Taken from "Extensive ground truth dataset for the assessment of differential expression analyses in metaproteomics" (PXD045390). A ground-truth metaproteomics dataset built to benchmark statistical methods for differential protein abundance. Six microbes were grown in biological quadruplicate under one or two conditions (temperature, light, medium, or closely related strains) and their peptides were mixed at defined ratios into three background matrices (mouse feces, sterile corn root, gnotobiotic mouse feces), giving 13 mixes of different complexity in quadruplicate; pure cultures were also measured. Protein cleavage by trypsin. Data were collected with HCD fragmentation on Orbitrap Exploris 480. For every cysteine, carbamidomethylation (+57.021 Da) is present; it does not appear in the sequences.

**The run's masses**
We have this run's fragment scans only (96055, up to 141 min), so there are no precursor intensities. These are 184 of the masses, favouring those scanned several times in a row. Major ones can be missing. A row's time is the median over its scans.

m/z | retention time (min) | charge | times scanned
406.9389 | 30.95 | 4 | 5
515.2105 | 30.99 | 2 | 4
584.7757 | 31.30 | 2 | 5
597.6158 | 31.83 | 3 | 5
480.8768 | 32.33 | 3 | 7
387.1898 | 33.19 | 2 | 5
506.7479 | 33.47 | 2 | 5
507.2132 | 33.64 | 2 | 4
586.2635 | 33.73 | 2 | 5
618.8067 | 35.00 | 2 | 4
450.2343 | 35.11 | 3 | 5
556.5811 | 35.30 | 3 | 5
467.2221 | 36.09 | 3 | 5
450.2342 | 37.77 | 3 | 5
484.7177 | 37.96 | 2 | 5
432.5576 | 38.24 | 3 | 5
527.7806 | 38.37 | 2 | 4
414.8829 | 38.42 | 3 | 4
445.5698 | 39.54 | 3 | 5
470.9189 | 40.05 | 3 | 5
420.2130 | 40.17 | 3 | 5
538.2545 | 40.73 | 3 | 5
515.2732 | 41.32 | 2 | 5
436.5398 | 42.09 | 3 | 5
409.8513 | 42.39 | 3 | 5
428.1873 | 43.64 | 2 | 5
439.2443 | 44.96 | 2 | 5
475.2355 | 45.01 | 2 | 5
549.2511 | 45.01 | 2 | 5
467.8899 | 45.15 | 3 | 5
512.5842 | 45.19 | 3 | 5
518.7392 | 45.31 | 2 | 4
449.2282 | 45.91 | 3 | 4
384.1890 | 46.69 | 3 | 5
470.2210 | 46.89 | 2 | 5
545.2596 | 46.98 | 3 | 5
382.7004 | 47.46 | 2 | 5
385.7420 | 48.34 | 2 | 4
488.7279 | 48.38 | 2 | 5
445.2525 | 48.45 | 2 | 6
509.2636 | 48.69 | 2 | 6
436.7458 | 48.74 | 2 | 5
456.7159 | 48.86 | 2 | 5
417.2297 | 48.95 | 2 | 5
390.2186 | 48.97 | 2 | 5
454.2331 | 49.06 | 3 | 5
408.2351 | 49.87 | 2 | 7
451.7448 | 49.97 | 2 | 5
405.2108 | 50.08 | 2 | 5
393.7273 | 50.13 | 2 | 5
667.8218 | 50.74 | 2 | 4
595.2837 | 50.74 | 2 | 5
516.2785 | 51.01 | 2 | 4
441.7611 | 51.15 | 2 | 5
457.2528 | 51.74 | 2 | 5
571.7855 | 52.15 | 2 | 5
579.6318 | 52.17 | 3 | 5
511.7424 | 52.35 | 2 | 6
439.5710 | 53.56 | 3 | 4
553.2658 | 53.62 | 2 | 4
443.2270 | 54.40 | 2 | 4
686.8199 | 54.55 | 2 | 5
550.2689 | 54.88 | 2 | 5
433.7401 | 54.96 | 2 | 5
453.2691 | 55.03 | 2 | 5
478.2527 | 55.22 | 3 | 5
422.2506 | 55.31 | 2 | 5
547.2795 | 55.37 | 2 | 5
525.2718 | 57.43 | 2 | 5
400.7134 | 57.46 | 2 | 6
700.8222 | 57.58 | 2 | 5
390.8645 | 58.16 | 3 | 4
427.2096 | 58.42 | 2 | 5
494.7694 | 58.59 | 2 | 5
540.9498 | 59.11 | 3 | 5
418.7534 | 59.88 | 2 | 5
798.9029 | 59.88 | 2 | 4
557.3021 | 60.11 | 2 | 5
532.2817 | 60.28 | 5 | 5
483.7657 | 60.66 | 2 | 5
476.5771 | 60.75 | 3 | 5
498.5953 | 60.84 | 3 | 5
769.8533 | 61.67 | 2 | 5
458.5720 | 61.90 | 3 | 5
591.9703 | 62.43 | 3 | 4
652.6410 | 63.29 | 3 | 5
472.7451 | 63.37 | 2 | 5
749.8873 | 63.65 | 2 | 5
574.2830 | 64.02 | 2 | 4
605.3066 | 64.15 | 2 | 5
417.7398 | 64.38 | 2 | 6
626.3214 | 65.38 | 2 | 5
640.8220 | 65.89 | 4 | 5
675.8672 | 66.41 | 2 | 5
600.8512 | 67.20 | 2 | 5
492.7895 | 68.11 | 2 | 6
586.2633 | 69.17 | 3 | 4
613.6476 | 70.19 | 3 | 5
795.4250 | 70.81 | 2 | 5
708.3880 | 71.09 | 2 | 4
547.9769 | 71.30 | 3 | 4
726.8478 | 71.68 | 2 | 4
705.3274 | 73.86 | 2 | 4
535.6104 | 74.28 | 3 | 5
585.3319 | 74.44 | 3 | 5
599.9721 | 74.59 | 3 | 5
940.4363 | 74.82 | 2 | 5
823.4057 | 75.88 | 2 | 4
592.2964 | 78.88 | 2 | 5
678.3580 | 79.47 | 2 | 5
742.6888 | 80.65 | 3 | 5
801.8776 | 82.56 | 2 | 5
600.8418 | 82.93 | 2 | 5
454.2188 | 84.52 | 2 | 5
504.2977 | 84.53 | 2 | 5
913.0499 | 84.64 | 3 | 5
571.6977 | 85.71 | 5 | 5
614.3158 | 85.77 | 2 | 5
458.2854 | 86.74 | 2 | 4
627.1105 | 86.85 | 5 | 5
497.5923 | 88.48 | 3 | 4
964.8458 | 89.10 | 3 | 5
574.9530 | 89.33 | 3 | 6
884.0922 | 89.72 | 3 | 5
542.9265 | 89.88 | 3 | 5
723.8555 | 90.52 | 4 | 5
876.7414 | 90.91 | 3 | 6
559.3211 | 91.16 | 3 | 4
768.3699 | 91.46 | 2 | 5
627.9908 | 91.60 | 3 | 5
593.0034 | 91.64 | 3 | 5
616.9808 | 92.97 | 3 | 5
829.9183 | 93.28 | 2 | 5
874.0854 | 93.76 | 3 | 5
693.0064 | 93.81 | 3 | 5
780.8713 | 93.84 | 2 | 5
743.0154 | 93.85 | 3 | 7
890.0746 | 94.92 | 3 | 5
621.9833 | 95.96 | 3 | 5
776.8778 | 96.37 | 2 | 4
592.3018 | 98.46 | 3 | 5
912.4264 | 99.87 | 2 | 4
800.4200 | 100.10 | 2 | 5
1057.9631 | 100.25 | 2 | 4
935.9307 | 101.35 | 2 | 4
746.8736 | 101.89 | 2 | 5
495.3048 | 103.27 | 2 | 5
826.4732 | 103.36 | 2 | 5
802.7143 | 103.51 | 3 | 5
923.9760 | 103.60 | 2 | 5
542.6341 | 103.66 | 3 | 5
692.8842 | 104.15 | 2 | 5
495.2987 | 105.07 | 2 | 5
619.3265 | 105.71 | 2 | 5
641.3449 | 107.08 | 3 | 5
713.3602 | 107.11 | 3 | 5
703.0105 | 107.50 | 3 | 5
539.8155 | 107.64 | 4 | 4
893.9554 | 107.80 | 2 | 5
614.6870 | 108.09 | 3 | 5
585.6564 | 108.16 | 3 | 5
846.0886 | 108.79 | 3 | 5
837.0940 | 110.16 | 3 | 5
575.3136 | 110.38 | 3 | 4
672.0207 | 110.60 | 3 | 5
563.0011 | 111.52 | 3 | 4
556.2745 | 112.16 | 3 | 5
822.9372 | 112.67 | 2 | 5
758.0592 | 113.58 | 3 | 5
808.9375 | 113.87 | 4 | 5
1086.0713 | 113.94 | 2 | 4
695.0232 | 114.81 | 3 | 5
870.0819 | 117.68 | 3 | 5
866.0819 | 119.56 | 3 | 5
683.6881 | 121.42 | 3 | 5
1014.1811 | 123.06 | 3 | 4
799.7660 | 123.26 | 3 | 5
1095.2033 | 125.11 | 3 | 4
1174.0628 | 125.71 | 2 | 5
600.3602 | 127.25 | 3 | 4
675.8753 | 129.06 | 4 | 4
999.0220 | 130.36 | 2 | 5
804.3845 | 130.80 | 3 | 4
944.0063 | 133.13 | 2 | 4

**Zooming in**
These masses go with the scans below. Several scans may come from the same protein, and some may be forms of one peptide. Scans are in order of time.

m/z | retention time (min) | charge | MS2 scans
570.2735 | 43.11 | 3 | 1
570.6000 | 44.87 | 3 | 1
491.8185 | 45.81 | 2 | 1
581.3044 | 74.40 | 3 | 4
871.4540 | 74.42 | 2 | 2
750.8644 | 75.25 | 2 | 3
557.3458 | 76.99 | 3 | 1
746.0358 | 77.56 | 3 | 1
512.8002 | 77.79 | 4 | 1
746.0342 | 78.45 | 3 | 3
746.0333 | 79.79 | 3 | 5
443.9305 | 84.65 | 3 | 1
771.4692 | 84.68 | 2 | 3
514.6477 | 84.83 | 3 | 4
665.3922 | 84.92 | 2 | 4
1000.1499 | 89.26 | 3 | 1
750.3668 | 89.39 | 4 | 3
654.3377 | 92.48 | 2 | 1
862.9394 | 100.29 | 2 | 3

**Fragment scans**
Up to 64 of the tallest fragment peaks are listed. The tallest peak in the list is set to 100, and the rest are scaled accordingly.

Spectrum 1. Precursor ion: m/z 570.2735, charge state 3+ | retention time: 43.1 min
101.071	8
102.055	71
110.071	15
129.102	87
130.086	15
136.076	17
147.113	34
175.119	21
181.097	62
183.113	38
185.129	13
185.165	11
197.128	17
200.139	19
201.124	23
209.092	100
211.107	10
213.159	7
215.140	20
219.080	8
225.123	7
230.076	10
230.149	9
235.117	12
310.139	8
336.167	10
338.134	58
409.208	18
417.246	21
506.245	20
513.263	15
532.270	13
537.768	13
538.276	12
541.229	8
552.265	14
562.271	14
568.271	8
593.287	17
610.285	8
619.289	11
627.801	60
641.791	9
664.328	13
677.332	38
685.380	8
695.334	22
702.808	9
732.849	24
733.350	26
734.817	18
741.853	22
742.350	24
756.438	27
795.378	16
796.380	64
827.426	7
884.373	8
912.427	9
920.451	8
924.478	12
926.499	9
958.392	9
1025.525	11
Annotation: 147.113 = y1 +K | 417.246 = y4 +NGV | 532.270 = y5 +D | 695.334 = y6 +Y | 796.380 = y7 +T | 924.478 = y8 +K | 1025.525 = y9 +T | 513.263 = y9^2+ | 627.801 = y11^2+ +ND | 677.332 = y12^2+ +V | 741.853 = y13^2+ +E | 129.102 = y1-H2O | 130.086 = y1-NH3 | 562.271 = y10-NH3^2+ | 619.289 = y11-NH3^2+ | 732.849 = y13-H2O^2+ | 733.350 = y13-NH3^2+ | 209.092 = b2-H2O | 338.134 = b3-H2O | 102.055 = a1 | 230.076 = ND internal | 230.149 = TK internal | 136.076 = Y immonium | 742.350 = y13^2+ 13C
Possible sequences: {"EPEVNDTKTYDNGVK": "99%"}
Protein: Solute-binding component of ABC transporter (RL3617, Q1MD71, Rhizobium johnstonii)

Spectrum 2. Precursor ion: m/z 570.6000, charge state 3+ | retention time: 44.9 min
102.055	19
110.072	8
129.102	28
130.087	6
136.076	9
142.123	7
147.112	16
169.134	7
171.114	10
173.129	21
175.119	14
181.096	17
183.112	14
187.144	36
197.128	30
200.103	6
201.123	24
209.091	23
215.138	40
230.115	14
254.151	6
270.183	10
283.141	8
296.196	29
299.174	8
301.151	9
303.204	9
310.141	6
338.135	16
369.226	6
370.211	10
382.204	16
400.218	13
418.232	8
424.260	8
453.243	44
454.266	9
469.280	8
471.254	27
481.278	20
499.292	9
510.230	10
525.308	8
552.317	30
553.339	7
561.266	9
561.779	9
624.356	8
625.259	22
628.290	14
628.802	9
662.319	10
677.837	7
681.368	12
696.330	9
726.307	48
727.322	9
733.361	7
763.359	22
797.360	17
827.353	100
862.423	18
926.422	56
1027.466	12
Relative to scan 1, this peptide measures about 0.98 Da heavier. Shared peaks include scan 1's y1. Shifted by that mass, divided by the ion's charge: scan 1's y4 to 418.232, y6 to 696.330, y7 to 797.360, y11^2+ to 628.290, y12^2+ to 677.837.
Annotation: 147.112 = y1 +K | 303.204 = y3 +GV | 418.232 = y4 +N[Deamidated] | 696.330 = y6 +YD | 797.360 = y7 +T | 628.290 = y11^2+ | 677.837 = y12^2+ +V | 129.102 = y1-H2O | 130.087 = y1-NH3 | 400.218 = y4-H2O | 209.091 = b2-H2O | 338.135 = b3-H2O | 102.055 = a1 | 136.076 = Y immonium
Possible sequences: {"EPEVNDTKTYDN[Deamidated]GVK": "90%"}
Protein: Solute-binding component of ABC transporter (RL3617, Q1MD71, Rhizobium johnstonii)

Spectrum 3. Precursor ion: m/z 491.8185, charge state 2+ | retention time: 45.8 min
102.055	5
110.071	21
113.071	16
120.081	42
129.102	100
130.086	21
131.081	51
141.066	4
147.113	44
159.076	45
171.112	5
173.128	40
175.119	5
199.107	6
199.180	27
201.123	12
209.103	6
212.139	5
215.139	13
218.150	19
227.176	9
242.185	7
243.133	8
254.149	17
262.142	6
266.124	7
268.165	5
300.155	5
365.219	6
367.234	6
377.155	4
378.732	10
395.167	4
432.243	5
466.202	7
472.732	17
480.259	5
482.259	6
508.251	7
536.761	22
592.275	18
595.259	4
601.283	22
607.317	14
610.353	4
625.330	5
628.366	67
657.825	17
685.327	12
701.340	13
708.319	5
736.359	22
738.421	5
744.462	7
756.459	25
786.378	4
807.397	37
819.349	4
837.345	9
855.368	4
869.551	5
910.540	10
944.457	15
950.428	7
Annotation: 147.113 = y1 +K | 262.142 = y2 +D | 432.243 = y4 +AV | 628.366 = y6 +PV | 756.459 = y7 +K | 378.732 = y7^2+ | 869.551 = y8 +L | 227.176 = b2 +LL | 129.102 = y1-H2O | 130.086 = y1-NH3 | 610.353 = y6-H2O | 218.150 = b4-NH3^2+ | 199.180 = a2 | 268.165 = PVA internal | 367.234 = PVAV internal | 482.259 = PVAVD internal
Possible sequences: {"LLKPVAVDK": "99%"}
Protein: Solute-binding component of ABC transporter (RL3617, Q1MD71, Rhizobium johnstonii)

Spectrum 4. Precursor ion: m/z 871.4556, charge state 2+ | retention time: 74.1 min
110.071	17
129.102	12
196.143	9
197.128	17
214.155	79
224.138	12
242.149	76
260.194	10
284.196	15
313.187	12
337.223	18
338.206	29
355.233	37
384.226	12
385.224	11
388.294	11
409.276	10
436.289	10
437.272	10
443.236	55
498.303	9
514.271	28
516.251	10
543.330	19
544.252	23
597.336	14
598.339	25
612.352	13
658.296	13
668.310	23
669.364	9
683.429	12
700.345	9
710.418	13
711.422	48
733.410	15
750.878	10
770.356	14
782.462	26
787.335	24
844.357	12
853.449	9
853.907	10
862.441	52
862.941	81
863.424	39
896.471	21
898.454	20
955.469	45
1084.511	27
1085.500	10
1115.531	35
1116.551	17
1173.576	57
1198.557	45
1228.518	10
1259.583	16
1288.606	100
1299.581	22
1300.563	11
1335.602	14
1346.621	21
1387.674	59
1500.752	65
Annotation: 260.194 = y2 +LK | 388.294 = y3 +K | 733.410 = y6 +TED | 896.471 = y7 +Y | 1116.551 = y9 +GY | 1173.576 = y10 +G | 1288.606 = y11 +D | 1387.674 = y12 +V | 1500.752 = y13 +L | 750.878 = y13^2+ | 242.149 = b2 +QI | 355.233 = b3 +L | 129.102 = y1-H2O | 224.138 = b2-H2O | 337.223 = b3-H2O | 338.206 = b3-NH3 | 436.289 = b4-H2O | 437.272 = b4-NH3 | 214.155 = a2 | 862.441 = prec-H2O^2+ | 862.941 = prec-NH3^2+
Possible sequences: {"QILVDGGYYTEDKLK": "99%"}
Protein: Solute-binding component of ABC transporter (RL3617, Q1MD71, Rhizobium johnstonii)
Likely co-fragmented peptide: AVILSGSPASTVDEGSPR, 2+, precursor 871.95. Ions: 284.196 = b3 | 1115.531 = y11 | 1259.583 = y13 | 1346.621 = y14

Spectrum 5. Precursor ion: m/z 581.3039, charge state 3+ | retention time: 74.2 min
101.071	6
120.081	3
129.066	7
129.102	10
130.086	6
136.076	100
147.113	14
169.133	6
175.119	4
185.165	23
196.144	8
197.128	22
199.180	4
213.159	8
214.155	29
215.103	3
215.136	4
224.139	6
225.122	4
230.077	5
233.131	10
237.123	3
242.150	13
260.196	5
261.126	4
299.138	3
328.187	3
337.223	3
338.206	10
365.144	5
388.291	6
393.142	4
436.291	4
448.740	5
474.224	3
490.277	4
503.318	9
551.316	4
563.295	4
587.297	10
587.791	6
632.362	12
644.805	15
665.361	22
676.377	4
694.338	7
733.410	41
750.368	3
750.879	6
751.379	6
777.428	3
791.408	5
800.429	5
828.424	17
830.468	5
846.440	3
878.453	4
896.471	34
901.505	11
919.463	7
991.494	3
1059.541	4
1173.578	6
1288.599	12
The same neutral mass as scan 4, at another charge and at about the same time. Recurring here: that scan's b2, y2, y3, y6, y7, y10, y11 and y13^2+.
Annotation: 147.113 = y1 +K | 260.196 = y2 +L | 388.291 = y3 +K | 503.318 = y4 +D | 632.362 = y5 +E | 733.410 = y6 +T | 896.471 = y7 +Y | 448.740 = y7^2+ | 1059.541 = y8 +Y | 1173.578 = y10 +GG | 587.297 = y10^2+ | 1288.599 = y11 +D | 644.805 = y11^2+ | 694.338 = y12^2+ +V | 750.879 = y13^2+ +L | 242.150 = b2 +QI | 846.440 = b8 | 129.102 = y1-H2O | 130.086 = y1-NH3 | 878.453 = y7-H2O | 224.139 = b2-H2O | 225.122 = b2-NH3 | 337.223 = b3-H2O | 338.206 = b3-NH3 | 436.291 = b4-H2O | 551.316 = b5-H2O | 665.361 = b7-H2O | 828.424 = b8-H2O | 991.494 = b9-H2O | 101.071 = a1 | 214.155 = a2 | 185.165 = LV-CO internal | 213.159 = LV internal | 215.103 = VD internal | 230.077 = DGG internal | 328.187 = LVD internal | 393.142 = DGGY internal | 136.076 = Y immonium | 751.379 = y13^2+ 13C
Possible sequences: {"QILVDGGYYTEDKLK": "99%"}
Protein: Solute-binding component of ABC transporter (RL3617, Q1MD71, Rhizobium johnstonii)

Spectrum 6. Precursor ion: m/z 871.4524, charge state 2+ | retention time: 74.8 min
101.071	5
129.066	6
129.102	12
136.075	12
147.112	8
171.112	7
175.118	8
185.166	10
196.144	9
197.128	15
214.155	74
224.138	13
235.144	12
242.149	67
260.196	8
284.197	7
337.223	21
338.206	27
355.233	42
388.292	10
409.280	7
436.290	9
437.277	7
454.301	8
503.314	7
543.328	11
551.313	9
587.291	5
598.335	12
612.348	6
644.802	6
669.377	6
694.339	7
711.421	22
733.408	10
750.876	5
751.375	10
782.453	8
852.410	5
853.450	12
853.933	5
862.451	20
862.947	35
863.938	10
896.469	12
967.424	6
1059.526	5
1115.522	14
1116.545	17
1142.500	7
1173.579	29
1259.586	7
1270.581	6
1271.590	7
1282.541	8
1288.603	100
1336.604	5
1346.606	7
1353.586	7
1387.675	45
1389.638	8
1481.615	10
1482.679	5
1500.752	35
The same neutral mass as scan 5, at another charge. Shared peaks include scan 5's y7, y8, y10, y10^2+, y11, y11^2+, y12^2+ and y13^2+.
Annotation: 147.112 = y1 +K | 260.196 = y2 +L | 388.292 = y3 +K | 503.314 = y4 +D | 733.408 = y6 +TE | 896.469 = y7 +Y | 1059.526 = y8 +Y | 1116.545 = y9 +G | 1173.579 = y10 +G | 587.291 = y10^2+ | 1288.603 = y11 +D | 644.802 = y11^2+ | 1387.675 = y12 +V | 694.339 = y12^2+ | 1500.752 = y13 +L | 750.876 = y13^2+ | 242.149 = b2 +QI | 355.233 = b3 +L | 454.301 = b4 +V | 129.102 = y1-H2O | 1270.581 = y11-H2O | 224.138 = b2-H2O | 337.223 = b3-H2O | 338.206 = b3-NH3 | 436.290 = b4-H2O | 437.277 = b4-NH3 | 551.313 = b5-H2O | 1336.604 = b12-H2O | 101.071 = a1 | 214.155 = a2 | 862.451 = prec-H2O^2+ | 862.947 = prec-NH3^2+ | 136.075 = Y immonium | 1271.590 = y11-H2O 13C
Possible sequences: {"QILVDGGYYTEDKLK": "99%"}
Protein: Solute-binding component of ABC transporter (RL3617, Q1MD71, Rhizobium johnstonii)

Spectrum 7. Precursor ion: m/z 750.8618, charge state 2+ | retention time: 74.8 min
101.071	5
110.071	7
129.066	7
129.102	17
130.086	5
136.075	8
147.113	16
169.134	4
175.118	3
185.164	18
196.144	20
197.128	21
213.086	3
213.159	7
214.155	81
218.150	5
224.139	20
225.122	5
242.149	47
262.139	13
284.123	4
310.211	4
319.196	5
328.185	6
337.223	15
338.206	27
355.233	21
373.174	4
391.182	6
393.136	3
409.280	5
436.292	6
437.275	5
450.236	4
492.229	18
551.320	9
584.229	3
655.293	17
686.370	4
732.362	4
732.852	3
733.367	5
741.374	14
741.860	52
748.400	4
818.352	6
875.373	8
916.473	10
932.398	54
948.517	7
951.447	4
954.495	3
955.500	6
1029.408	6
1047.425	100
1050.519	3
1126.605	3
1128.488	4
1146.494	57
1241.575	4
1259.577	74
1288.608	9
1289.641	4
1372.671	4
Relative to scan 5, this peptide measures about 241.18 Da lighter. Shared peaks include scan 5's b2 and y1. Shifted by that mass: that scan's y4 to 262.139 (y2 here), y5 to 391.182 (y3 here), y6 to 492.229 (y4 here), y7 to 655.293 (y5 here), y8 to 818.352 (y6 here).
Annotation: 147.113 = y1 +K | 262.139 = y2 +D | 391.182 = y3 +E | 492.229 = y4 +T | 655.293 = y5 +Y | 818.352 = y6 +Y | 875.373 = y7 +G | 932.398 = y8 +G | 1047.425 = y9 +D | 1146.494 = y10 +V | 1259.577 = y11 +L | 1372.671 = y12 +I | 242.149 = b2 +QI | 355.233 = b3 +L | 129.102 = y1-H2O | 130.086 = y1-NH3 | 373.174 = y3-H2O | 1029.408 = y9-H2O | 1128.488 = y10-H2O | 1241.575 = y11-H2O | 224.139 = b2-H2O | 225.122 = b2-NH3 | 337.223 = b3-H2O | 338.206 = b3-NH3 | 436.292 = b4-H2O | 437.275 = b4-NH3 | 551.320 = b5-H2O | 101.071 = a1 | 214.155 = a2 | 741.860 = prec-H2O^2+ | 185.164 = LV-CO internal | 213.159 = LV internal | 328.185 = LVD internal | 136.075 = Y immonium
Possible sequences: {"QILVDGGYYTEDK": "99%"}
Protein: Solute-binding component of ABC transporter (RL3617, Q1MD71, Rhizobium johnstonii)
Likely co-fragmented peptide: EGLDHSLAQVMTAK, 2+, precursor 750.38. Ions: 218.150 = y2 | 319.196 = y3 | 450.236 = y4 | 748.400 = y7 | 948.517 = y9 | 951.447 = b9 | 1050.519 = b10

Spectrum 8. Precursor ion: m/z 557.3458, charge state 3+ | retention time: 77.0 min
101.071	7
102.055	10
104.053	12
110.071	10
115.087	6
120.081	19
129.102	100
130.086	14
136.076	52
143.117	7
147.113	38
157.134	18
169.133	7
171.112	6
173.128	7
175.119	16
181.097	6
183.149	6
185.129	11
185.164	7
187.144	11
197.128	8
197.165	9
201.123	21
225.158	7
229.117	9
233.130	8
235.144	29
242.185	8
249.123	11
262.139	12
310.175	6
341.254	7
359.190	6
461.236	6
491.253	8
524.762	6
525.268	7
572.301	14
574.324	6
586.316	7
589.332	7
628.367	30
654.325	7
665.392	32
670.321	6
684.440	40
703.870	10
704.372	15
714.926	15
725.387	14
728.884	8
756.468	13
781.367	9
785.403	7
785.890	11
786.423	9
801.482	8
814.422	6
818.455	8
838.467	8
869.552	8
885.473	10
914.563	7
Against scan 3, this peptide measures about 687.39 Da heavier. Recurring here: scan 3's y1, y2, y6, y7 and y8. Shifted by that mass: scan 3's b2 to 914.563 (b8 here).
Annotation: 147.113 = y1 +K | 262.139 = y2 +D | 628.367 = y6 | 756.468 = y7 +K | 869.552 = y8 +L | 665.392 = y12^2+ | 714.926 = y13^2+ +V | 242.185 = b2 +KI | 341.254 = b3 +V | 801.482 = b7 | 914.563 = b8 +L | 129.102 = y1-H2O | 130.086 = y1-NH3 | 225.158 = b2-NH3 | 461.236 = PSYL internal | 574.324 = PSYLL internal | 136.076 = Y immonium
Possible sequences: {"KIVPSYLLKPVAVDK": "99%"}
Protein: Solute-binding component of ABC transporter (RL3617, Q1MD71, Rhizobium johnstonii)

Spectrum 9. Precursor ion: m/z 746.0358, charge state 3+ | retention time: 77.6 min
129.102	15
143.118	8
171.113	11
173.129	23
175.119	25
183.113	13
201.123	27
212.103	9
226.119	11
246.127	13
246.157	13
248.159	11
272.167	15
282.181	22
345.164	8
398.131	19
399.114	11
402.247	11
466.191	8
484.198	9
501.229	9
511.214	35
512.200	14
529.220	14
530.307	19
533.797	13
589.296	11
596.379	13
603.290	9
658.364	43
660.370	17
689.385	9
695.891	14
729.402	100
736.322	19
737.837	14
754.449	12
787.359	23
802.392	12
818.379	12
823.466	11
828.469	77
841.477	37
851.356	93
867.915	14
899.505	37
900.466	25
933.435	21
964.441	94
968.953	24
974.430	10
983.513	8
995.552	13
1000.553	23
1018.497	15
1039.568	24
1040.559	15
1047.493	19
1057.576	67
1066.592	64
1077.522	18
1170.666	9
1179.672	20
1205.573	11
Annotation: 248.159 = y2 +TK | 802.392 = y7 | 818.379 = y15^2+ | 867.915 = y16^2+ +V | 933.435 = y17^2+ +M | 968.953 = y18^2+ +A | 201.123 = b2 +VT | 129.102 = y1-H2O | 183.113 = b2-H2O | 282.181 = b3-H2O | 173.129 = a2
Possible sequences: {"VTVAMVDAVM[Oxidation]SGKEPEVNDTK": "90%"}
Protein: Solute-binding component of ABC transporter (RL3617, Q1MD71, Rhizobium johnstonii)
Likely co-fragmented peptide: KPSAVIGTSPGAIGTAVAQQNLR, 3+, precursor 746.08. Ions: 175.119 = y1 | 402.247 = y3 | 530.307 = y4 | 596.379 = b6 | 658.364 = y5 | 729.402 = y6 | 754.449 = b8 | 828.469 = y7 | 841.477 = b9 | 899.505 = y8 | 995.552 = b11 | 1000.553 = y9 | 1057.576 = y10 | 1066.592 = b12 | 1170.666 = y11 | 1179.672 = b13

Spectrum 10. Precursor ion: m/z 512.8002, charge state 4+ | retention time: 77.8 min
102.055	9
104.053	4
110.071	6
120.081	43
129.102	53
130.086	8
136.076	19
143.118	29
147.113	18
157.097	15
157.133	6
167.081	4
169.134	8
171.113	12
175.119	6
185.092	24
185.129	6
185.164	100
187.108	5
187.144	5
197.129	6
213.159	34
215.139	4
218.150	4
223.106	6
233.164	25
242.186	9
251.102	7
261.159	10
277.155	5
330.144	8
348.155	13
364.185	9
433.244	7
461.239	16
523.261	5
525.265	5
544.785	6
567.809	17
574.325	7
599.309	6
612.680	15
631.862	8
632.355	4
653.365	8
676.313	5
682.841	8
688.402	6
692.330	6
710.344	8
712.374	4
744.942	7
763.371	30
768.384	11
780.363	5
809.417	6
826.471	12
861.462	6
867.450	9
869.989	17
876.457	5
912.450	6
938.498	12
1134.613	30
Annotation: 147.113 = y1 +K | 525.265 = y4 +TNY | 653.365 = y5 +K | 768.384 = y6 +D | 867.450 = y7 +V | 938.498 = y8 +A | 1134.613 = y10 +PV | 567.809 = y10^2+ | 631.862 = y11^2+ +K | 688.402 = y12^2+ +L | 744.942 = y13^2+ +L | 826.471 = y14^2+ +Y | 869.989 = y15^2+ +S | 612.680 = y16^3+ +P | 213.159 = b2 +IV | 129.102 = y1-H2O | 130.086 = y1-NH3 | 461.239 = y8-NH3^2+ | 185.164 = a2 | 143.118 = VA-CO internal | 157.097 = PS-CO internal | 167.081 = PS-H2O internal | 169.134 = VP-CO internal | 171.113 = VA internal | 185.092 = PS internal | 197.129 = VP internal | 223.106 = SY-CO internal | 242.186 = LK internal | 251.102 = SY internal | 277.155 = YL internal | 330.144 = PSY-H2O internal | 348.155 = PSY internal | 364.185 = SYL internal | 574.325 = PSYLL internal | 136.076 = Y immonium
Possible sequences: {"IVPSYLLKPVAVDKTNYK": "99%"}
Protein: Solute-binding component of ABC transporter (RL3617, Q1MD71, Rhizobium johnstonii)

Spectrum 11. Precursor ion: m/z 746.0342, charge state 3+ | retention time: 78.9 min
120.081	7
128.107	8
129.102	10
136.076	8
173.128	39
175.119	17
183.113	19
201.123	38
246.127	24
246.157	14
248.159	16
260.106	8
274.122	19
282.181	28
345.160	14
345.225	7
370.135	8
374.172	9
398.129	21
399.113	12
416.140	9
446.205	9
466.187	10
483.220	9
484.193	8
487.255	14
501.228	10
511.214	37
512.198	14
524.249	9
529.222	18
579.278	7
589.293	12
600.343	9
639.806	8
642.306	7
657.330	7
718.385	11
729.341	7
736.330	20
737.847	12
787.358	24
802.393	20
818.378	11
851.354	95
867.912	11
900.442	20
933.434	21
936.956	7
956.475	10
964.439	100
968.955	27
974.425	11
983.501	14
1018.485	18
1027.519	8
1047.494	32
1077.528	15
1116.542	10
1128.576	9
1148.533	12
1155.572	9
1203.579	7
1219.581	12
The same precursor as scan 9. The peaks in common include scan 9's b2, y2, y7, y15^2+, y16^2+, y17^2+ and y18^2+.
Annotation: 248.159 = y2 +TK | 802.393 = y7 | 1116.542 = y10 +GKE | 1203.579 = y11 +S | 818.378 = y15^2+ | 867.912 = y16^2+ +V | 933.434 = y17^2+ +M | 968.955 = y18^2+ +A | 1018.485 = y19^2+ +V | 201.123 = b2 +VT | 129.102 = y1-H2O | 936.956 = y18-CH4SO^2+ | 183.113 = b2-H2O | 282.181 = b3-H2O | 173.128 = a2
Possible sequences: {"VTVAMVDAVM[Oxidation]SGKEPEVNDTK": "90%"}
Protein: Solute-binding component of ABC transporter (RL3617, Q1MD71, Rhizobium johnstonii)
Likely co-fragmented peptide: EGDNLLDM[Oxidation]DEVAR, 2+, precursor 746.83. Ions: 175.119 = y1 | 246.157 = y2 | 345.225 = y3 | 416.140 = b4 | 529.222 = b5 | 589.293 = y5 | 642.306 = b6 | 736.330 = y6 | 851.354 = y7 | 964.439 = y8 | 1077.528 = y9

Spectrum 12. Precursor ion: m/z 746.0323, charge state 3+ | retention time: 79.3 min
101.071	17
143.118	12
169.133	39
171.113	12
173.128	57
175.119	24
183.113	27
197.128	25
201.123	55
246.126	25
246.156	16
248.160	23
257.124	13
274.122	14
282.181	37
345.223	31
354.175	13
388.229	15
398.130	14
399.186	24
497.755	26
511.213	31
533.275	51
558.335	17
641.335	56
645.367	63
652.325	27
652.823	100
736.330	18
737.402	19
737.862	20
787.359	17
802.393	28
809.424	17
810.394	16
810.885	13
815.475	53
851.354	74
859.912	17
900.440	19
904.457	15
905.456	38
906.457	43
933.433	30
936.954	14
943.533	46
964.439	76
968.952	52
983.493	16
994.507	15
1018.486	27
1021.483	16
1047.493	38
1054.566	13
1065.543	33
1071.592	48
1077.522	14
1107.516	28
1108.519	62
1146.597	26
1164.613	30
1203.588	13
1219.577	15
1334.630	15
Same precursor as scan 11 and at about the same time. A modification may sit on another residue here, which would move the fragments between the two sites. Recurring here: that scan's b2, y2, y7, y11, y17^2+, y18^2+ and y19^2+.
Annotation: 248.160 = y2 +TK | 802.393 = y7 | 1203.588 = y11 | 1334.630 = y12 +M | 859.912 = y16^2+ | 933.433 = y17^2+ +M[Oxidation] | 968.952 = y18^2+ +A | 1018.486 = y19^2+ +V | 201.123 = b2 +VT | 936.954 = y18-CH4SO^2+ | 183.113 = b2-H2O | 282.181 = b3-H2O | 173.128 = a2
Possible sequences: {"VTVAM[Oxidation]VDAVMSGKEPEVNDTK": "90%"}
Protein: Solute-binding component of ABC transporter (RL3617, Q1MD71, Rhizobium johnstonii)
Likely co-fragmented peptide: EGDNLLDM[Oxidation]DEVAR, 2+, precursor 746.83. Ions: 175.119 = y1 | 246.156 = y2 | 345.223 = y3 | 736.330 = y6 | 851.354 = y7 | 964.439 = y8 | 1077.522 = y9

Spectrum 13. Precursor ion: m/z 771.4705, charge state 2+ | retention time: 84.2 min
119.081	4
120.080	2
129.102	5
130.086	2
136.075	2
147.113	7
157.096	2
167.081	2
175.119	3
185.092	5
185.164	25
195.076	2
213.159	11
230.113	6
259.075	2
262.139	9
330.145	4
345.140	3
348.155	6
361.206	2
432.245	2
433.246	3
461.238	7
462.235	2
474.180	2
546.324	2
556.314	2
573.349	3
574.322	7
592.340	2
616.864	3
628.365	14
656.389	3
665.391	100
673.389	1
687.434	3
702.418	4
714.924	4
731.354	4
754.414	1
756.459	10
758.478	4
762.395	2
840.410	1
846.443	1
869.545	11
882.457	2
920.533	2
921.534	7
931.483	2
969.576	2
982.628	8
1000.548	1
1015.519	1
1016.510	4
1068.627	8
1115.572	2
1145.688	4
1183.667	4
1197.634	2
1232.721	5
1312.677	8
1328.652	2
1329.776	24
Compared with scan 8, the neutral mass is about 128.09 Da lighter. Shared peaks include that scan's y1, y2, y6, y7, y8, y12^2+ and y13^2+. Moved by the same mass: that scan's b3 to 213.159 (b2 here), b7 to 673.389 (b6 here).
Annotation: 147.113 = y1 +K | 262.139 = y2 +D | 361.206 = y3 +V | 432.245 = y4 +A | 628.365 = y6 +PV | 756.459 = y7 +K | 869.545 = y8 +L | 982.628 = y9 +L | 1145.688 = y10 +Y | 573.349 = y10^2+ | 1232.721 = y11 +S | 616.864 = y11^2+ | 1329.776 = y12 +P | 665.391 = y12^2+ | 714.924 = y13^2+ +V | 213.159 = b2 +IV | 673.389 = b6 | 129.102 = y1-H2O | 130.086 = y1-NH3 | 656.389 = y12-H2O^2+ | 185.164 = a2 | 157.096 = PS-CO internal | 167.081 = PS-H2O internal | 185.092 = PS internal | 330.145 = PSY-H2O internal | 348.155 = PSY internal | 461.238 = PSYL internal | 574.322 = PSYLL internal | 702.418 = PSYLLK internal | 136.075 = Y immonium
Possible sequences: {"IVPSYLLKPVAVDK": "99%"}
Protein: Solute-binding component of ABC transporter (RL3617, Q1MD71, Rhizobium johnstonii)

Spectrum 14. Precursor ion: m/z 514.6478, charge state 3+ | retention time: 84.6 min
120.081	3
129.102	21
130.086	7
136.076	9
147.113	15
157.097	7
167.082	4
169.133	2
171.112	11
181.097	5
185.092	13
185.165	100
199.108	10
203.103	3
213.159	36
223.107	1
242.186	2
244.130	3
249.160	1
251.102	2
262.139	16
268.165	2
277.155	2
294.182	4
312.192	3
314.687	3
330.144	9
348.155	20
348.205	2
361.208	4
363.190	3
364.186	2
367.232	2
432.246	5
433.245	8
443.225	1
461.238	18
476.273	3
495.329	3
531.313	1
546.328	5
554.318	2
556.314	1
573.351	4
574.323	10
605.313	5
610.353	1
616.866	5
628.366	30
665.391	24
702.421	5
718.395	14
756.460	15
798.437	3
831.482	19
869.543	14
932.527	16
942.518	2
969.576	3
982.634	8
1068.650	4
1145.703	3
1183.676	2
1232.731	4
Same neutral mass as scan 13, at another charge and at about the same time. The peaks in common include scan 13's y7, y8, y9, y10, y10^2+, y11, y11^2+ and y12^2+.
Annotation: 147.113 = y1 +K | 262.139 = y2 +D | 361.208 = y3 +V | 432.246 = y4 +A | 531.313 = y5 +V | 628.366 = y6 +P | 314.687 = y6^2+ | 756.460 = y7 +K | 869.543 = y8 +L | 982.634 = y9 +L | 1145.703 = y10 +Y | 573.351 = y10^2+ | 1232.731 = y11 +S | 616.866 = y11^2+ | 665.391 = y12^2+ +P | 213.159 = b2 +IV | 129.102 = y1-H2O | 130.086 = y1-NH3 | 244.130 = y2-H2O | 610.353 = y6-H2O | 185.165 = a2 | 157.097 = PS-CO internal | 167.082 = PS-H2O internal | 171.112 = VA internal | 185.092 = PS internal | 223.107 = SY-CO internal | 242.186 = LK internal | 249.160 = YL-CO internal | 251.102 = SY internal | 268.165 = PVA internal | 277.155 = YL internal | 330.144 = PSY-H2O internal | 348.155 = PSY internal | 364.186 = SYL internal | 367.232 = PVAV internal | 461.238 = PSYL internal | 574.323 = PSYLL internal | 702.421 = PSYLLK internal | 136.076 = Y immonium
Possible sequences: {"IVPSYLLKPVAVDK": "99%"}
Protein: Solute-binding component of ABC transporter (RL3617, Q1MD71, Rhizobium johnstonii)

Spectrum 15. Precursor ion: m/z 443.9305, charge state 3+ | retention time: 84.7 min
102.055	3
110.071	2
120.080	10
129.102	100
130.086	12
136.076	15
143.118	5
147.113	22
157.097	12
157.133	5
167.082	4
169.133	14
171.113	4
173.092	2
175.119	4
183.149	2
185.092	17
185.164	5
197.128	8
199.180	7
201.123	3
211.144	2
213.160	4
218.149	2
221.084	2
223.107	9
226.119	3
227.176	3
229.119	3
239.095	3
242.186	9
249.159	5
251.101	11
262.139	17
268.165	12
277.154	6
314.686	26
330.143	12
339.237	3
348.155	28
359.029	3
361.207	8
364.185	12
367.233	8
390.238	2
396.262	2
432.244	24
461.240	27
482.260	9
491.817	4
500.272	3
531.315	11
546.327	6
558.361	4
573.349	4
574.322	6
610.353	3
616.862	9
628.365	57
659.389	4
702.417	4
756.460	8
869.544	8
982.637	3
Relative to scan 14, this peptide measures about 212.15 Da lighter. The peaks in common include that scan's y5, y6, y6^2+, y7, y8, y9, y10^2+ and y11^2+.
Annotation: 147.113 = y1 +K | 262.139 = y2 +D | 361.207 = y3 +V | 432.244 = y4 +A | 531.315 = y5 +V | 628.365 = y6 +P | 314.686 = y6^2+ | 756.460 = y7 +K | 869.544 = y8 +L | 982.637 = y9 +L | 491.817 = y9^2+ | 573.349 = y10^2+ +Y | 616.862 = y11^2+ +S | 185.092 = b2 +PS | 348.155 = b3 +Y | 461.240 = b4 +L | 574.322 = b5 +L | 702.417 = b6 +K | 129.102 = y1-H2O | 130.086 = y1-NH3 | 610.353 = y6-H2O | 167.082 = b2-H2O | 330.143 = b3-H2O | 157.097 = a2 | 546.327 = a5 | 143.118 = VA-CO internal | 169.133 = PV-CO internal | 171.113 = VA internal | 197.128 = PV internal | 199.180 = LL-CO internal | 223.107 = SY-CO internal | 227.176 = LL internal | 242.186 = LK internal | 249.159 = YL-CO internal | 251.101 = SY internal | 268.165 = PVA internal | 277.154 = YL internal | 339.237 = LKP internal | 364.185 = SYL internal | 367.233 = PVAV internal | 390.238 = YLL internal | 396.262 = KPVA internal | 482.260 = PVAVD internal | 136.076 = Y immonium
Possible sequences: {"PSYLLKPVAVDK": "99%"}
Protein: Solute-binding component of ABC transporter (RL3617, Q1MD71, Rhizobium johnstonii)

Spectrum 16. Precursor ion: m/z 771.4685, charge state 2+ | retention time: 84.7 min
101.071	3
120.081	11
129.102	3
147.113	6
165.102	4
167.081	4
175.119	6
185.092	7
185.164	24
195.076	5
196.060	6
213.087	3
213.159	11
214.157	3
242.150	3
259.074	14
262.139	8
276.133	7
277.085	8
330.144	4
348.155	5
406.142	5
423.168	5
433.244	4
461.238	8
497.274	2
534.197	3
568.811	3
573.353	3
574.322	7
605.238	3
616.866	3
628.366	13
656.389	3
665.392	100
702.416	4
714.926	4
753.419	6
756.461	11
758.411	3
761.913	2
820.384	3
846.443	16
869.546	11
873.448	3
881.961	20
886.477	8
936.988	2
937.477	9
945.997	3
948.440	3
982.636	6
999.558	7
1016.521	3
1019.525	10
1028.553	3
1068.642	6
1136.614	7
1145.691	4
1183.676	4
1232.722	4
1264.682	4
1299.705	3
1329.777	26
Same neutral mass as scan 14, in a different charge state and at about the same time. The peaks in common include that scan's y7, y8, y9, y10, y10^2+, y11, y11^2+ and y12^2+.
Annotation: 147.113 = y1 +K | 262.139 = y2 +D | 628.366 = y6 | 756.461 = y7 +K | 869.546 = y8 +L | 982.636 = y9 +L | 1145.691 = y10 +Y | 573.353 = y10^2+ | 1232.722 = y11 +S | 616.866 = y11^2+ | 1329.777 = y12 +P | 665.392 = y12^2+ | 714.926 = y13^2+ +V | 213.159 = b2 +IV | 129.102 = y1-H2O | 656.389 = y12-H2O^2+ | 185.164 = a2 | 167.081 = PS-H2O internal | 185.092 = PS internal | 330.144 = PSY-H2O internal | 348.155 = PSY internal | 461.238 = PSYL internal | 574.322 = PSYLL internal | 702.416 = PSYLLK internal
Possible sequences: {"IVPSYLLKPVAVDK": "99%"}
Protein: Solute-binding component of ABC transporter (RL3617, Q1MD71, Rhizobium johnstonii)
Likely co-fragmented peptide: EM[Oxidation]FQAGELQQHLQENGIAVR, 3+, precursor 772.05. Ions: 175.119 = y1 | 277.085 = b2 | 758.411 = y7 | 886.477 = y8 | 999.558 = y9 | 1136.614 = y10 | 1264.682 = y11

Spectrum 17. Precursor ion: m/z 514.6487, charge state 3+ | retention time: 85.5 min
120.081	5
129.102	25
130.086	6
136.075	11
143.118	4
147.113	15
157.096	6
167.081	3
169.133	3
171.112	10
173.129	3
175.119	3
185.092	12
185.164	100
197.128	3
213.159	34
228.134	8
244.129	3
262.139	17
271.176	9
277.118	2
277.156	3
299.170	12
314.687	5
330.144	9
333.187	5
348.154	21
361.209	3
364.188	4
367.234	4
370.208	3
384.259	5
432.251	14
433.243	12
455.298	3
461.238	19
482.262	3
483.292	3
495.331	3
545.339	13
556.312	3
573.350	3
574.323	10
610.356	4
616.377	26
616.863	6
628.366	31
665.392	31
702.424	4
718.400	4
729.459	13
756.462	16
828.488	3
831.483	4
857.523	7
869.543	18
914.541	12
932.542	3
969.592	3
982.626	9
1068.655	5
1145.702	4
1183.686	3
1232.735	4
Same neutral mass as scan 16, in a different charge state. The peaks in common include scan 16's y7, y8, y9, y10, y10^2+, y11, y11^2+ and y12^2+.
Annotation: 147.113 = y1 +K | 262.139 = y2 +D | 361.209 = y3 +V | 432.251 = y4 +A | 628.366 = y6 +PV | 314.687 = y6^2+ | 756.462 = y7 +K | 869.543 = y8 +L | 982.626 = y9 +L | 1145.702 = y10 +Y | 573.350 = y10^2+ | 1232.735 = y11 +S | 616.863 = y11^2+ | 665.392 = y12^2+ +P | 213.159 = b2 +IV | 129.102 = y1-H2O | 130.086 = y1-NH3 | 244.129 = y2-H2O | 610.356 = y6-H2O | 185.164 = a2 | 157.096 = PS-CO internal | 167.081 = PS-H2O internal | 169.133 = VP-CO internal | 185.092 = PS internal | 197.128 = VP internal | 277.156 = YL internal | 330.144 = PSY-H2O internal | 348.154 = PSY internal | 364.188 = SYL internal | 367.234 = PVAV internal | 461.238 = PSYL internal | 482.262 = PVAVD internal | 574.323 = PSYLL internal | 136.075 = Y immonium
Possible sequences: {"IVPSYLLKPVAVDK": "99%"}
Protein: Solute-binding component of ABC transporter (RL3617, Q1MD71, Rhizobium johnstonii)
Likely co-fragmented peptide: LGGALALVTGR, 2+, precursor 514.32. Ions: 171.112 = b2 | 175.119 = y1 | 228.134 = b3 | 299.170 = b4 | 333.187 = y3 | 483.292 = b6 | 545.339 = y5 | 616.377 = y6 | 729.459 = y7 | 857.523 = y9 | 914.541 = y10

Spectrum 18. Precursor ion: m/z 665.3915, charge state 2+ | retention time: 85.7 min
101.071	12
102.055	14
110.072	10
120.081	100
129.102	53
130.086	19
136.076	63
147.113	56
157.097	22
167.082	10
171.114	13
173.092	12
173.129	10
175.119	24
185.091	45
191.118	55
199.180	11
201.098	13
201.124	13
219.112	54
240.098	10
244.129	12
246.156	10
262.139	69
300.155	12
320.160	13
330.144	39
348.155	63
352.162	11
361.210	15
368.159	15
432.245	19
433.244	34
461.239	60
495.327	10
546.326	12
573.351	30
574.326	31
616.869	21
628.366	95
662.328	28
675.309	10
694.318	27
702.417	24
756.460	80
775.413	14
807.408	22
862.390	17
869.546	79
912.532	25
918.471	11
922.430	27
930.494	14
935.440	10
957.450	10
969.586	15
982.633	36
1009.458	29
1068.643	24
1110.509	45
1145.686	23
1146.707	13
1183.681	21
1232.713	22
Same neutral mass as scan 15, at another charge. Recurring here: that scan's y3, y4, y6, y7, y8, y9, y10^2+ and y11^2+.
Annotation: 147.113 = y1 +K | 262.139 = y2 +D | 361.210 = y3 +V | 432.245 = y4 +A | 628.366 = y6 +PV | 756.460 = y7 +K | 869.546 = y8 +L | 982.633 = y9 +L | 1145.686 = y10 +Y | 573.351 = y10^2+ | 1232.713 = y11 +S | 616.869 = y11^2+ | 185.091 = b2 +PS | 348.155 = b3 +Y | 461.239 = b4 +L | 574.326 = b5 +L | 702.417 = b6 +K | 969.586 = b9 +PVA | 1068.643 = b10 +V | 1183.681 = b11 +D | 129.102 = y1-H2O | 130.086 = y1-NH3 | 244.129 = y2-H2O | 167.082 = b2-H2O | 330.144 = b3-H2O | 157.097 = a2 | 320.160 = a3 | 433.244 = a4 | 546.326 = a5 | 171.114 = VA internal | 136.076 = Y immonium
Possible sequences: {"PSYLLKPVAVDK": "99%"}
Protein: Solute-binding component of ABC transporter (RL3617, Q1MD71, Rhizobium johnstonii)

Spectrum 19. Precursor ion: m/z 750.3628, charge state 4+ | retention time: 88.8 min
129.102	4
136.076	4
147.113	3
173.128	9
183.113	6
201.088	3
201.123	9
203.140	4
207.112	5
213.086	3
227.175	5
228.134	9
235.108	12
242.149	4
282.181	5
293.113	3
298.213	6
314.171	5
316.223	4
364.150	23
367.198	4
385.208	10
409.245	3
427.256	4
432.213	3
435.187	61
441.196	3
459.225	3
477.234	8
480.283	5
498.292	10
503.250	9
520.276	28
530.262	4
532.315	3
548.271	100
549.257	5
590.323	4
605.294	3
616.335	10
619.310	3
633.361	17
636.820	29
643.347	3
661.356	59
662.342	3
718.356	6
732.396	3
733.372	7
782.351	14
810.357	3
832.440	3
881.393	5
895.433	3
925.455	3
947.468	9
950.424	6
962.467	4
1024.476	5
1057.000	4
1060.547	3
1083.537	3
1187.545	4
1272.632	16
Annotation: 147.113 = y1 +K | 925.455 = y8 | 1057.000 = y19^2+ | 201.123 = b2 +VT | 129.102 = y1-H2O | 782.351 = y14-NH3^2+ | 183.113 = b2-H2O | 282.181 = b3-H2O | 1272.632 = b13-NH3 | 636.820 = b13-NH3^2+ | 173.128 = a2 | 136.076 = Y immonium
Possible sequences: {"VTVAMVDAVMSGKEPEVNDTKTYDN[Deamidated]GVK": "25%", "other": "75%"}
Protein: Solute-binding component of ABC transporter (RL3617, Q1MD71, Rhizobium johnstonii), if the peptide is right

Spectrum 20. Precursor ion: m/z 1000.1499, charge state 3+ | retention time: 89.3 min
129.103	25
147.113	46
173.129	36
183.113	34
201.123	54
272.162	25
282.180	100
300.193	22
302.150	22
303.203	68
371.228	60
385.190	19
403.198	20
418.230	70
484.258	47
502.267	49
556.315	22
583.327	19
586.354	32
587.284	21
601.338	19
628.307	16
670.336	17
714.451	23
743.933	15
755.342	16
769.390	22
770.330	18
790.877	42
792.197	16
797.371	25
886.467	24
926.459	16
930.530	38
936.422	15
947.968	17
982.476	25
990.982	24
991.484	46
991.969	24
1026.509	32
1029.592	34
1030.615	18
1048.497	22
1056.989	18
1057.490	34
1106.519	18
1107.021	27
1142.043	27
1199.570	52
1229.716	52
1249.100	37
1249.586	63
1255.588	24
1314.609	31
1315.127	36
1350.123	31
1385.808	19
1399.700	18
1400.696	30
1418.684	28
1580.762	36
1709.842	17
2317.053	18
Relative to scan 2, this peptide measures about 1288.65 Da heavier. Shared peaks include that scan's y1, y3, y4 and y7.
Annotation: 147.113 = y1 +K | 303.203 = y3 +GV | 418.230 = y4 +N[Deamidated] | 797.371 = y7 +TYD | 1026.509 = y9 +TK | 1255.588 = y11 +ND | 1580.762 = y14 +PEV | 790.877 = y14^2+ | 947.968 = y17^2+ +GKE | 991.484 = y18^2+ +S | 1056.989 = y19^2+ +M | 1106.519 = y20^2+ +V | 1142.043 = y21^2+ +A | 1199.570 = y22^2+ +D | 1249.100 = y23^2+ +V | 1314.609 = y24^2+ +M | 1350.123 = y25^2+ +A | 201.123 = b2 +VT | 300.193 = b3 +V | 371.228 = b4 +A | 502.267 = b5 +M | 601.338 = b6 +V | 886.467 = b9 +DAV | 1418.684 = b14 | 129.103 = y1-H2O | 982.476 = y18-H2O^2+ | 1048.497 = y19-NH3^2+ | 183.113 = b2-H2O | 282.180 = b3-H2O | 484.258 = b5-H2O | 583.327 = b6-H2O | 769.390 = b8-H2O | 1400.696 = b14-H2O | 173.129 = a2 | 272.162 = TVA internal | 403.198 = TVAM internal | 1057.490 = y19^2+ 13C | 1107.021 = y20^2+ 13C
Possible sequences: {"VTVAMVDAVMSGKEPEVNDTKTYDN[Deamidated]GVK": "99%"}
Protein: Solute-binding component of ABC transporter (RL3617, Q1MD71, Rhizobium johnstonii)

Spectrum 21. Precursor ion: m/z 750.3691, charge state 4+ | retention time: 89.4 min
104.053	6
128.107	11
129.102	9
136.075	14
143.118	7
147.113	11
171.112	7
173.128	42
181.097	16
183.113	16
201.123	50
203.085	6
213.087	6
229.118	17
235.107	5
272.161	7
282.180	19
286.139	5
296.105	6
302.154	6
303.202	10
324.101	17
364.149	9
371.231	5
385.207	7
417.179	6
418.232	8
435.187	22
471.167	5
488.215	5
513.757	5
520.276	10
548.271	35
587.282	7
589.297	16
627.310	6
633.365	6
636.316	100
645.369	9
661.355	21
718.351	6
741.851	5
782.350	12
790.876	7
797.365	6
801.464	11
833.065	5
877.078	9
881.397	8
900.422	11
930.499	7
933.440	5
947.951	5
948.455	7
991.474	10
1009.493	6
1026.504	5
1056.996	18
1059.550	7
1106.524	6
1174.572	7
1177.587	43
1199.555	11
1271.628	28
The same neutral mass as scan 20, in a different charge state and at about the same time. Recurring here: that scan's y7, y9, y14^2+, y17^2+, y18^2+, y19^2+, y20^2+ and y22^2+.
Annotation: 147.113 = y1 +K | 303.202 = y3 +GV | 418.232 = y4 +N[Deamidated] | 797.365 = y7 +TYD | 1026.504 = y9 +TK | 513.757 = y9^2+ | 790.876 = y14^2+ | 947.951 = y17^2+ +GKE | 991.474 = y18^2+ +S | 1056.996 = y19^2+ +M | 1106.524 = y20^2+ +V | 1199.555 = y22^2+ +DA | 833.065 = y23^3+ +V | 900.422 = y25^3+ +AM | 933.440 = y26^3+ +V | 201.123 = b2 +VT | 371.231 = b4 +VA | 129.102 = y1-H2O | 1009.493 = y9-NH3 | 782.350 = y14-NH3^2+ | 183.113 = b2-H2O | 282.180 = b3-H2O | 1271.628 = b13-H2O | 173.128 = a2 | 143.118 = VA-CO internal | 171.112 = VA internal | 203.085 = AM internal | 229.118 = EV internal | 272.161 = TVA internal | 286.139 = VDA internal | 302.154 = VAM internal | 385.207 = VDAV internal | 417.179 = AMVD internal | 104.053 = M immonium | 136.075 = Y immonium | 948.455 = y17^2+ 13C
Possible sequences: {"VTVAMVDAVMSGKEPEVNDTKTYDN[Deamidated]GVK": "98%"}
Protein: Solute-binding component of ABC transporter (RL3617, Q1MD71, Rhizobium johnstonii)

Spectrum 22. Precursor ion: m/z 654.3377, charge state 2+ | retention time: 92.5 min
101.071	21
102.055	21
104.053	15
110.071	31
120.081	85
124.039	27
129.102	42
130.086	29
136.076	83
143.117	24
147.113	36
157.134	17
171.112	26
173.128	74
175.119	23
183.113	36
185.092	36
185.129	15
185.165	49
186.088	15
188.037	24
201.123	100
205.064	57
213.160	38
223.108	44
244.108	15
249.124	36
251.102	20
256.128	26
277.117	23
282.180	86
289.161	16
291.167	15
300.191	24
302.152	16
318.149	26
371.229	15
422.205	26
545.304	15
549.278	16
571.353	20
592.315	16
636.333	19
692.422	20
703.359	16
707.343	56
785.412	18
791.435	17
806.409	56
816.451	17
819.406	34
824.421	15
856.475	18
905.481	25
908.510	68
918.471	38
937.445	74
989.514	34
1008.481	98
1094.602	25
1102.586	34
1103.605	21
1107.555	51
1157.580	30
Against scan 20, the neutral mass is about 1690.77 Da lighter. The peaks in common include that scan's b2, b3, b4 and y1.
Annotation: 147.113 = y1 +K | 291.167 = y3 +SG | 422.205 = y4 +M | 592.315 = y6 +AV | 707.343 = y7 +D | 806.409 = y8 +V | 937.445 = y9 +M | 1008.481 = y10 +A | 1107.555 = y11 +V | 201.123 = b2 +VT | 300.191 = b3 +V | 371.229 = b4 +A | 129.102 = y1-H2O | 130.086 = y1-NH3 | 183.113 = b2-H2O | 282.180 = b3-H2O | 173.128 = a2 | 302.152 = VAM internal | 318.149 = VMS internal | 104.053 = M immonium
Possible sequences: {"VTVAMVDAVMSGK": "99%"}
Protein: Solute-binding component of ABC transporter (RL3617, Q1MD71, Rhizobium johnstonii)

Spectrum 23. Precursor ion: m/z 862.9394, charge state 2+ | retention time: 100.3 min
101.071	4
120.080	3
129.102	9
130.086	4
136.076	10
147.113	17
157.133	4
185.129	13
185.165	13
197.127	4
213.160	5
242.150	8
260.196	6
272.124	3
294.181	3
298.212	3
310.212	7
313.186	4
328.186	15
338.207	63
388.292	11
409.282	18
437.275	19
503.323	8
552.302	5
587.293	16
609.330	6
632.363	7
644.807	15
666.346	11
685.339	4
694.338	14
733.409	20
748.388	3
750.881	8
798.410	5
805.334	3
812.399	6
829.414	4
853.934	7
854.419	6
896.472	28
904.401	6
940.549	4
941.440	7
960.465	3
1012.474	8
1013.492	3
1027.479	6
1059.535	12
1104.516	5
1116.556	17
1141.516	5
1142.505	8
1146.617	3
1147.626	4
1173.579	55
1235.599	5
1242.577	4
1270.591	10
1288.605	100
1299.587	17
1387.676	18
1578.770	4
Against scan 5, the neutral mass is about 17.03 Da lighter. The peaks in common include scan 5's y7, y8, y10, y10^2+, y11, y11^2+, y12^2+ and y13^2+. Shifted by that mass: scan 5's b8 to 829.414.
Annotation: 147.113 = y1 +K | 260.196 = y2 +L | 388.292 = y3 +K | 503.323 = y4 +D | 632.363 = y5 +E | 733.409 = y6 +T | 896.472 = y7 +Y | 1059.535 = y8 +Y | 1116.556 = y9 +G | 1173.579 = y10 +G | 587.293 = y10^2+ | 1288.605 = y11 +D | 644.807 = y11^2+ | 1387.676 = y12 +V | 694.338 = y12^2+ | 750.881 = y13^2+ +L | 338.207 = b3 +[Gln->pyro-Glu]-QIL | 437.275 = b4 +V | 552.302 = b5 +D | 609.330 = b6 +G | 666.346 = b7 +G | 829.414 = b8 +Y | 1578.770 = b14 | 129.102 = y1-H2O | 130.086 = y1-NH3 | 1270.591 = y11-H2O | 685.339 = y12-H2O^2+ | 197.127 = a2 | 310.212 = a3 | 409.282 = a4 | 853.934 = prec-H2O^2+ | 185.165 = LV-CO internal | 213.160 = LV internal | 272.124 = VDG internal | 328.186 = LVD internal | 101.071 = Q immonium | 136.076 = Y immonium
Possible sequences: {"[Gln->pyro-Glu]-QILVDGGYYTEDKLK": "99%"}
Protein: Solute-binding component of ABC transporter (RL3617, Q1MD71, Rhizobium johnstonii)
Likely co-fragmented peptide: IALQGTEAEGM[Oxidation]SNLFK, 2+, precursor 862.93. Ions: 185.129 = b2 | 294.181 = y2 | 298.212 = b3 | 812.399 = y7 | 941.440 = y8 | 1012.474 = y9 | 1141.516 = y10 | 1299.587 = y12

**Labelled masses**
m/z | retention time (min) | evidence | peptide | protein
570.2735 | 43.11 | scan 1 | EPEVNDTKTYDNGVK | Solute-binding component of ABC transporter (Q1MD71)
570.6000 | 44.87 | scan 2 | EPEVNDTKTYDN[Deamidated]GVK | Solute-binding component of ABC transporter (Q1MD71)
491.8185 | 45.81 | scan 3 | LLKPVAVDK | Solute-binding component of ABC transporter (Q1MD71)
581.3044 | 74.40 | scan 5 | QILVDGGYYTEDKLK | Solute-binding component of ABC transporter (Q1MD71)
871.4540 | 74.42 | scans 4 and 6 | QILVDGGYYTEDKLK | Solute-binding component of ABC transporter (Q1MD71)
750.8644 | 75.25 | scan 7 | QILVDGGYYTEDK | Solute-binding component of ABC transporter (Q1MD71)
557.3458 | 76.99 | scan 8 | KIVPSYLLKPVAVDK | Solute-binding component of ABC transporter (Q1MD71)
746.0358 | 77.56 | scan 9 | VTVAMVDAVM[Oxidation]SGKEPEVNDTK | Solute-binding component of ABC transporter (Q1MD71)
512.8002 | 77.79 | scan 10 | IVPSYLLKPVAVDKTNYK | Solute-binding component of ABC transporter (Q1MD71)
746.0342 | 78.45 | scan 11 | VTVAMVDAVM[Oxidation]SGKEPEVNDTK | Solute-binding component of ABC transporter (Q1MD71)
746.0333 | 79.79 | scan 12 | VTVAM[Oxidation]VDAVMSGKEPEVNDTK | Solute-binding component of ABC transporter (Q1MD71)
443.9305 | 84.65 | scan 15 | PSYLLKPVAVDK | Solute-binding component of ABC transporter (Q1MD71)
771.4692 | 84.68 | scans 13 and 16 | IVPSYLLKPVAVDK | Solute-binding component of ABC transporter (Q1MD71)
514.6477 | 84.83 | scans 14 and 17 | IVPSYLLKPVAVDK | Solute-binding component of ABC transporter (Q1MD71)
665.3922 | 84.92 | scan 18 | PSYLLKPVAVDK | Solute-binding component of ABC transporter (Q1MD71)
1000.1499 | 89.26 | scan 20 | VTVAMVDAVMSGKEPEVNDTKTYDN[Deamidated]GVK | Solute-binding component of ABC transporter (Q1MD71)
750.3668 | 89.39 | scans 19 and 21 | VTVAMVDAVMSGKEPEVNDTKTYDN[Deamidated]GVK | Solute-binding component of ABC transporter (Q1MD71)
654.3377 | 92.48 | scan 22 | VTVAMVDAVMSGK | Solute-binding component of ABC transporter (Q1MD71)
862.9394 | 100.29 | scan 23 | [Gln->pyro-Glu]-QILVDGGYYTEDKLK | Solute-binding component of ABC transporter (Q1MD71)

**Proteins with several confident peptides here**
- Scans 1, 2, 3, 4, 5, 6, 7, 8, 9, 10, 11, 12, 13, 14, 15, 16, 17, 18, 20, 21, 22 and 23: 11 peptides of Solute-binding component of ABC transporter (RL3617, Q1MD71, Rhizobium johnstonii). These scans cover residues 294-354 of its 354 residues. Scan 19 may belong here too.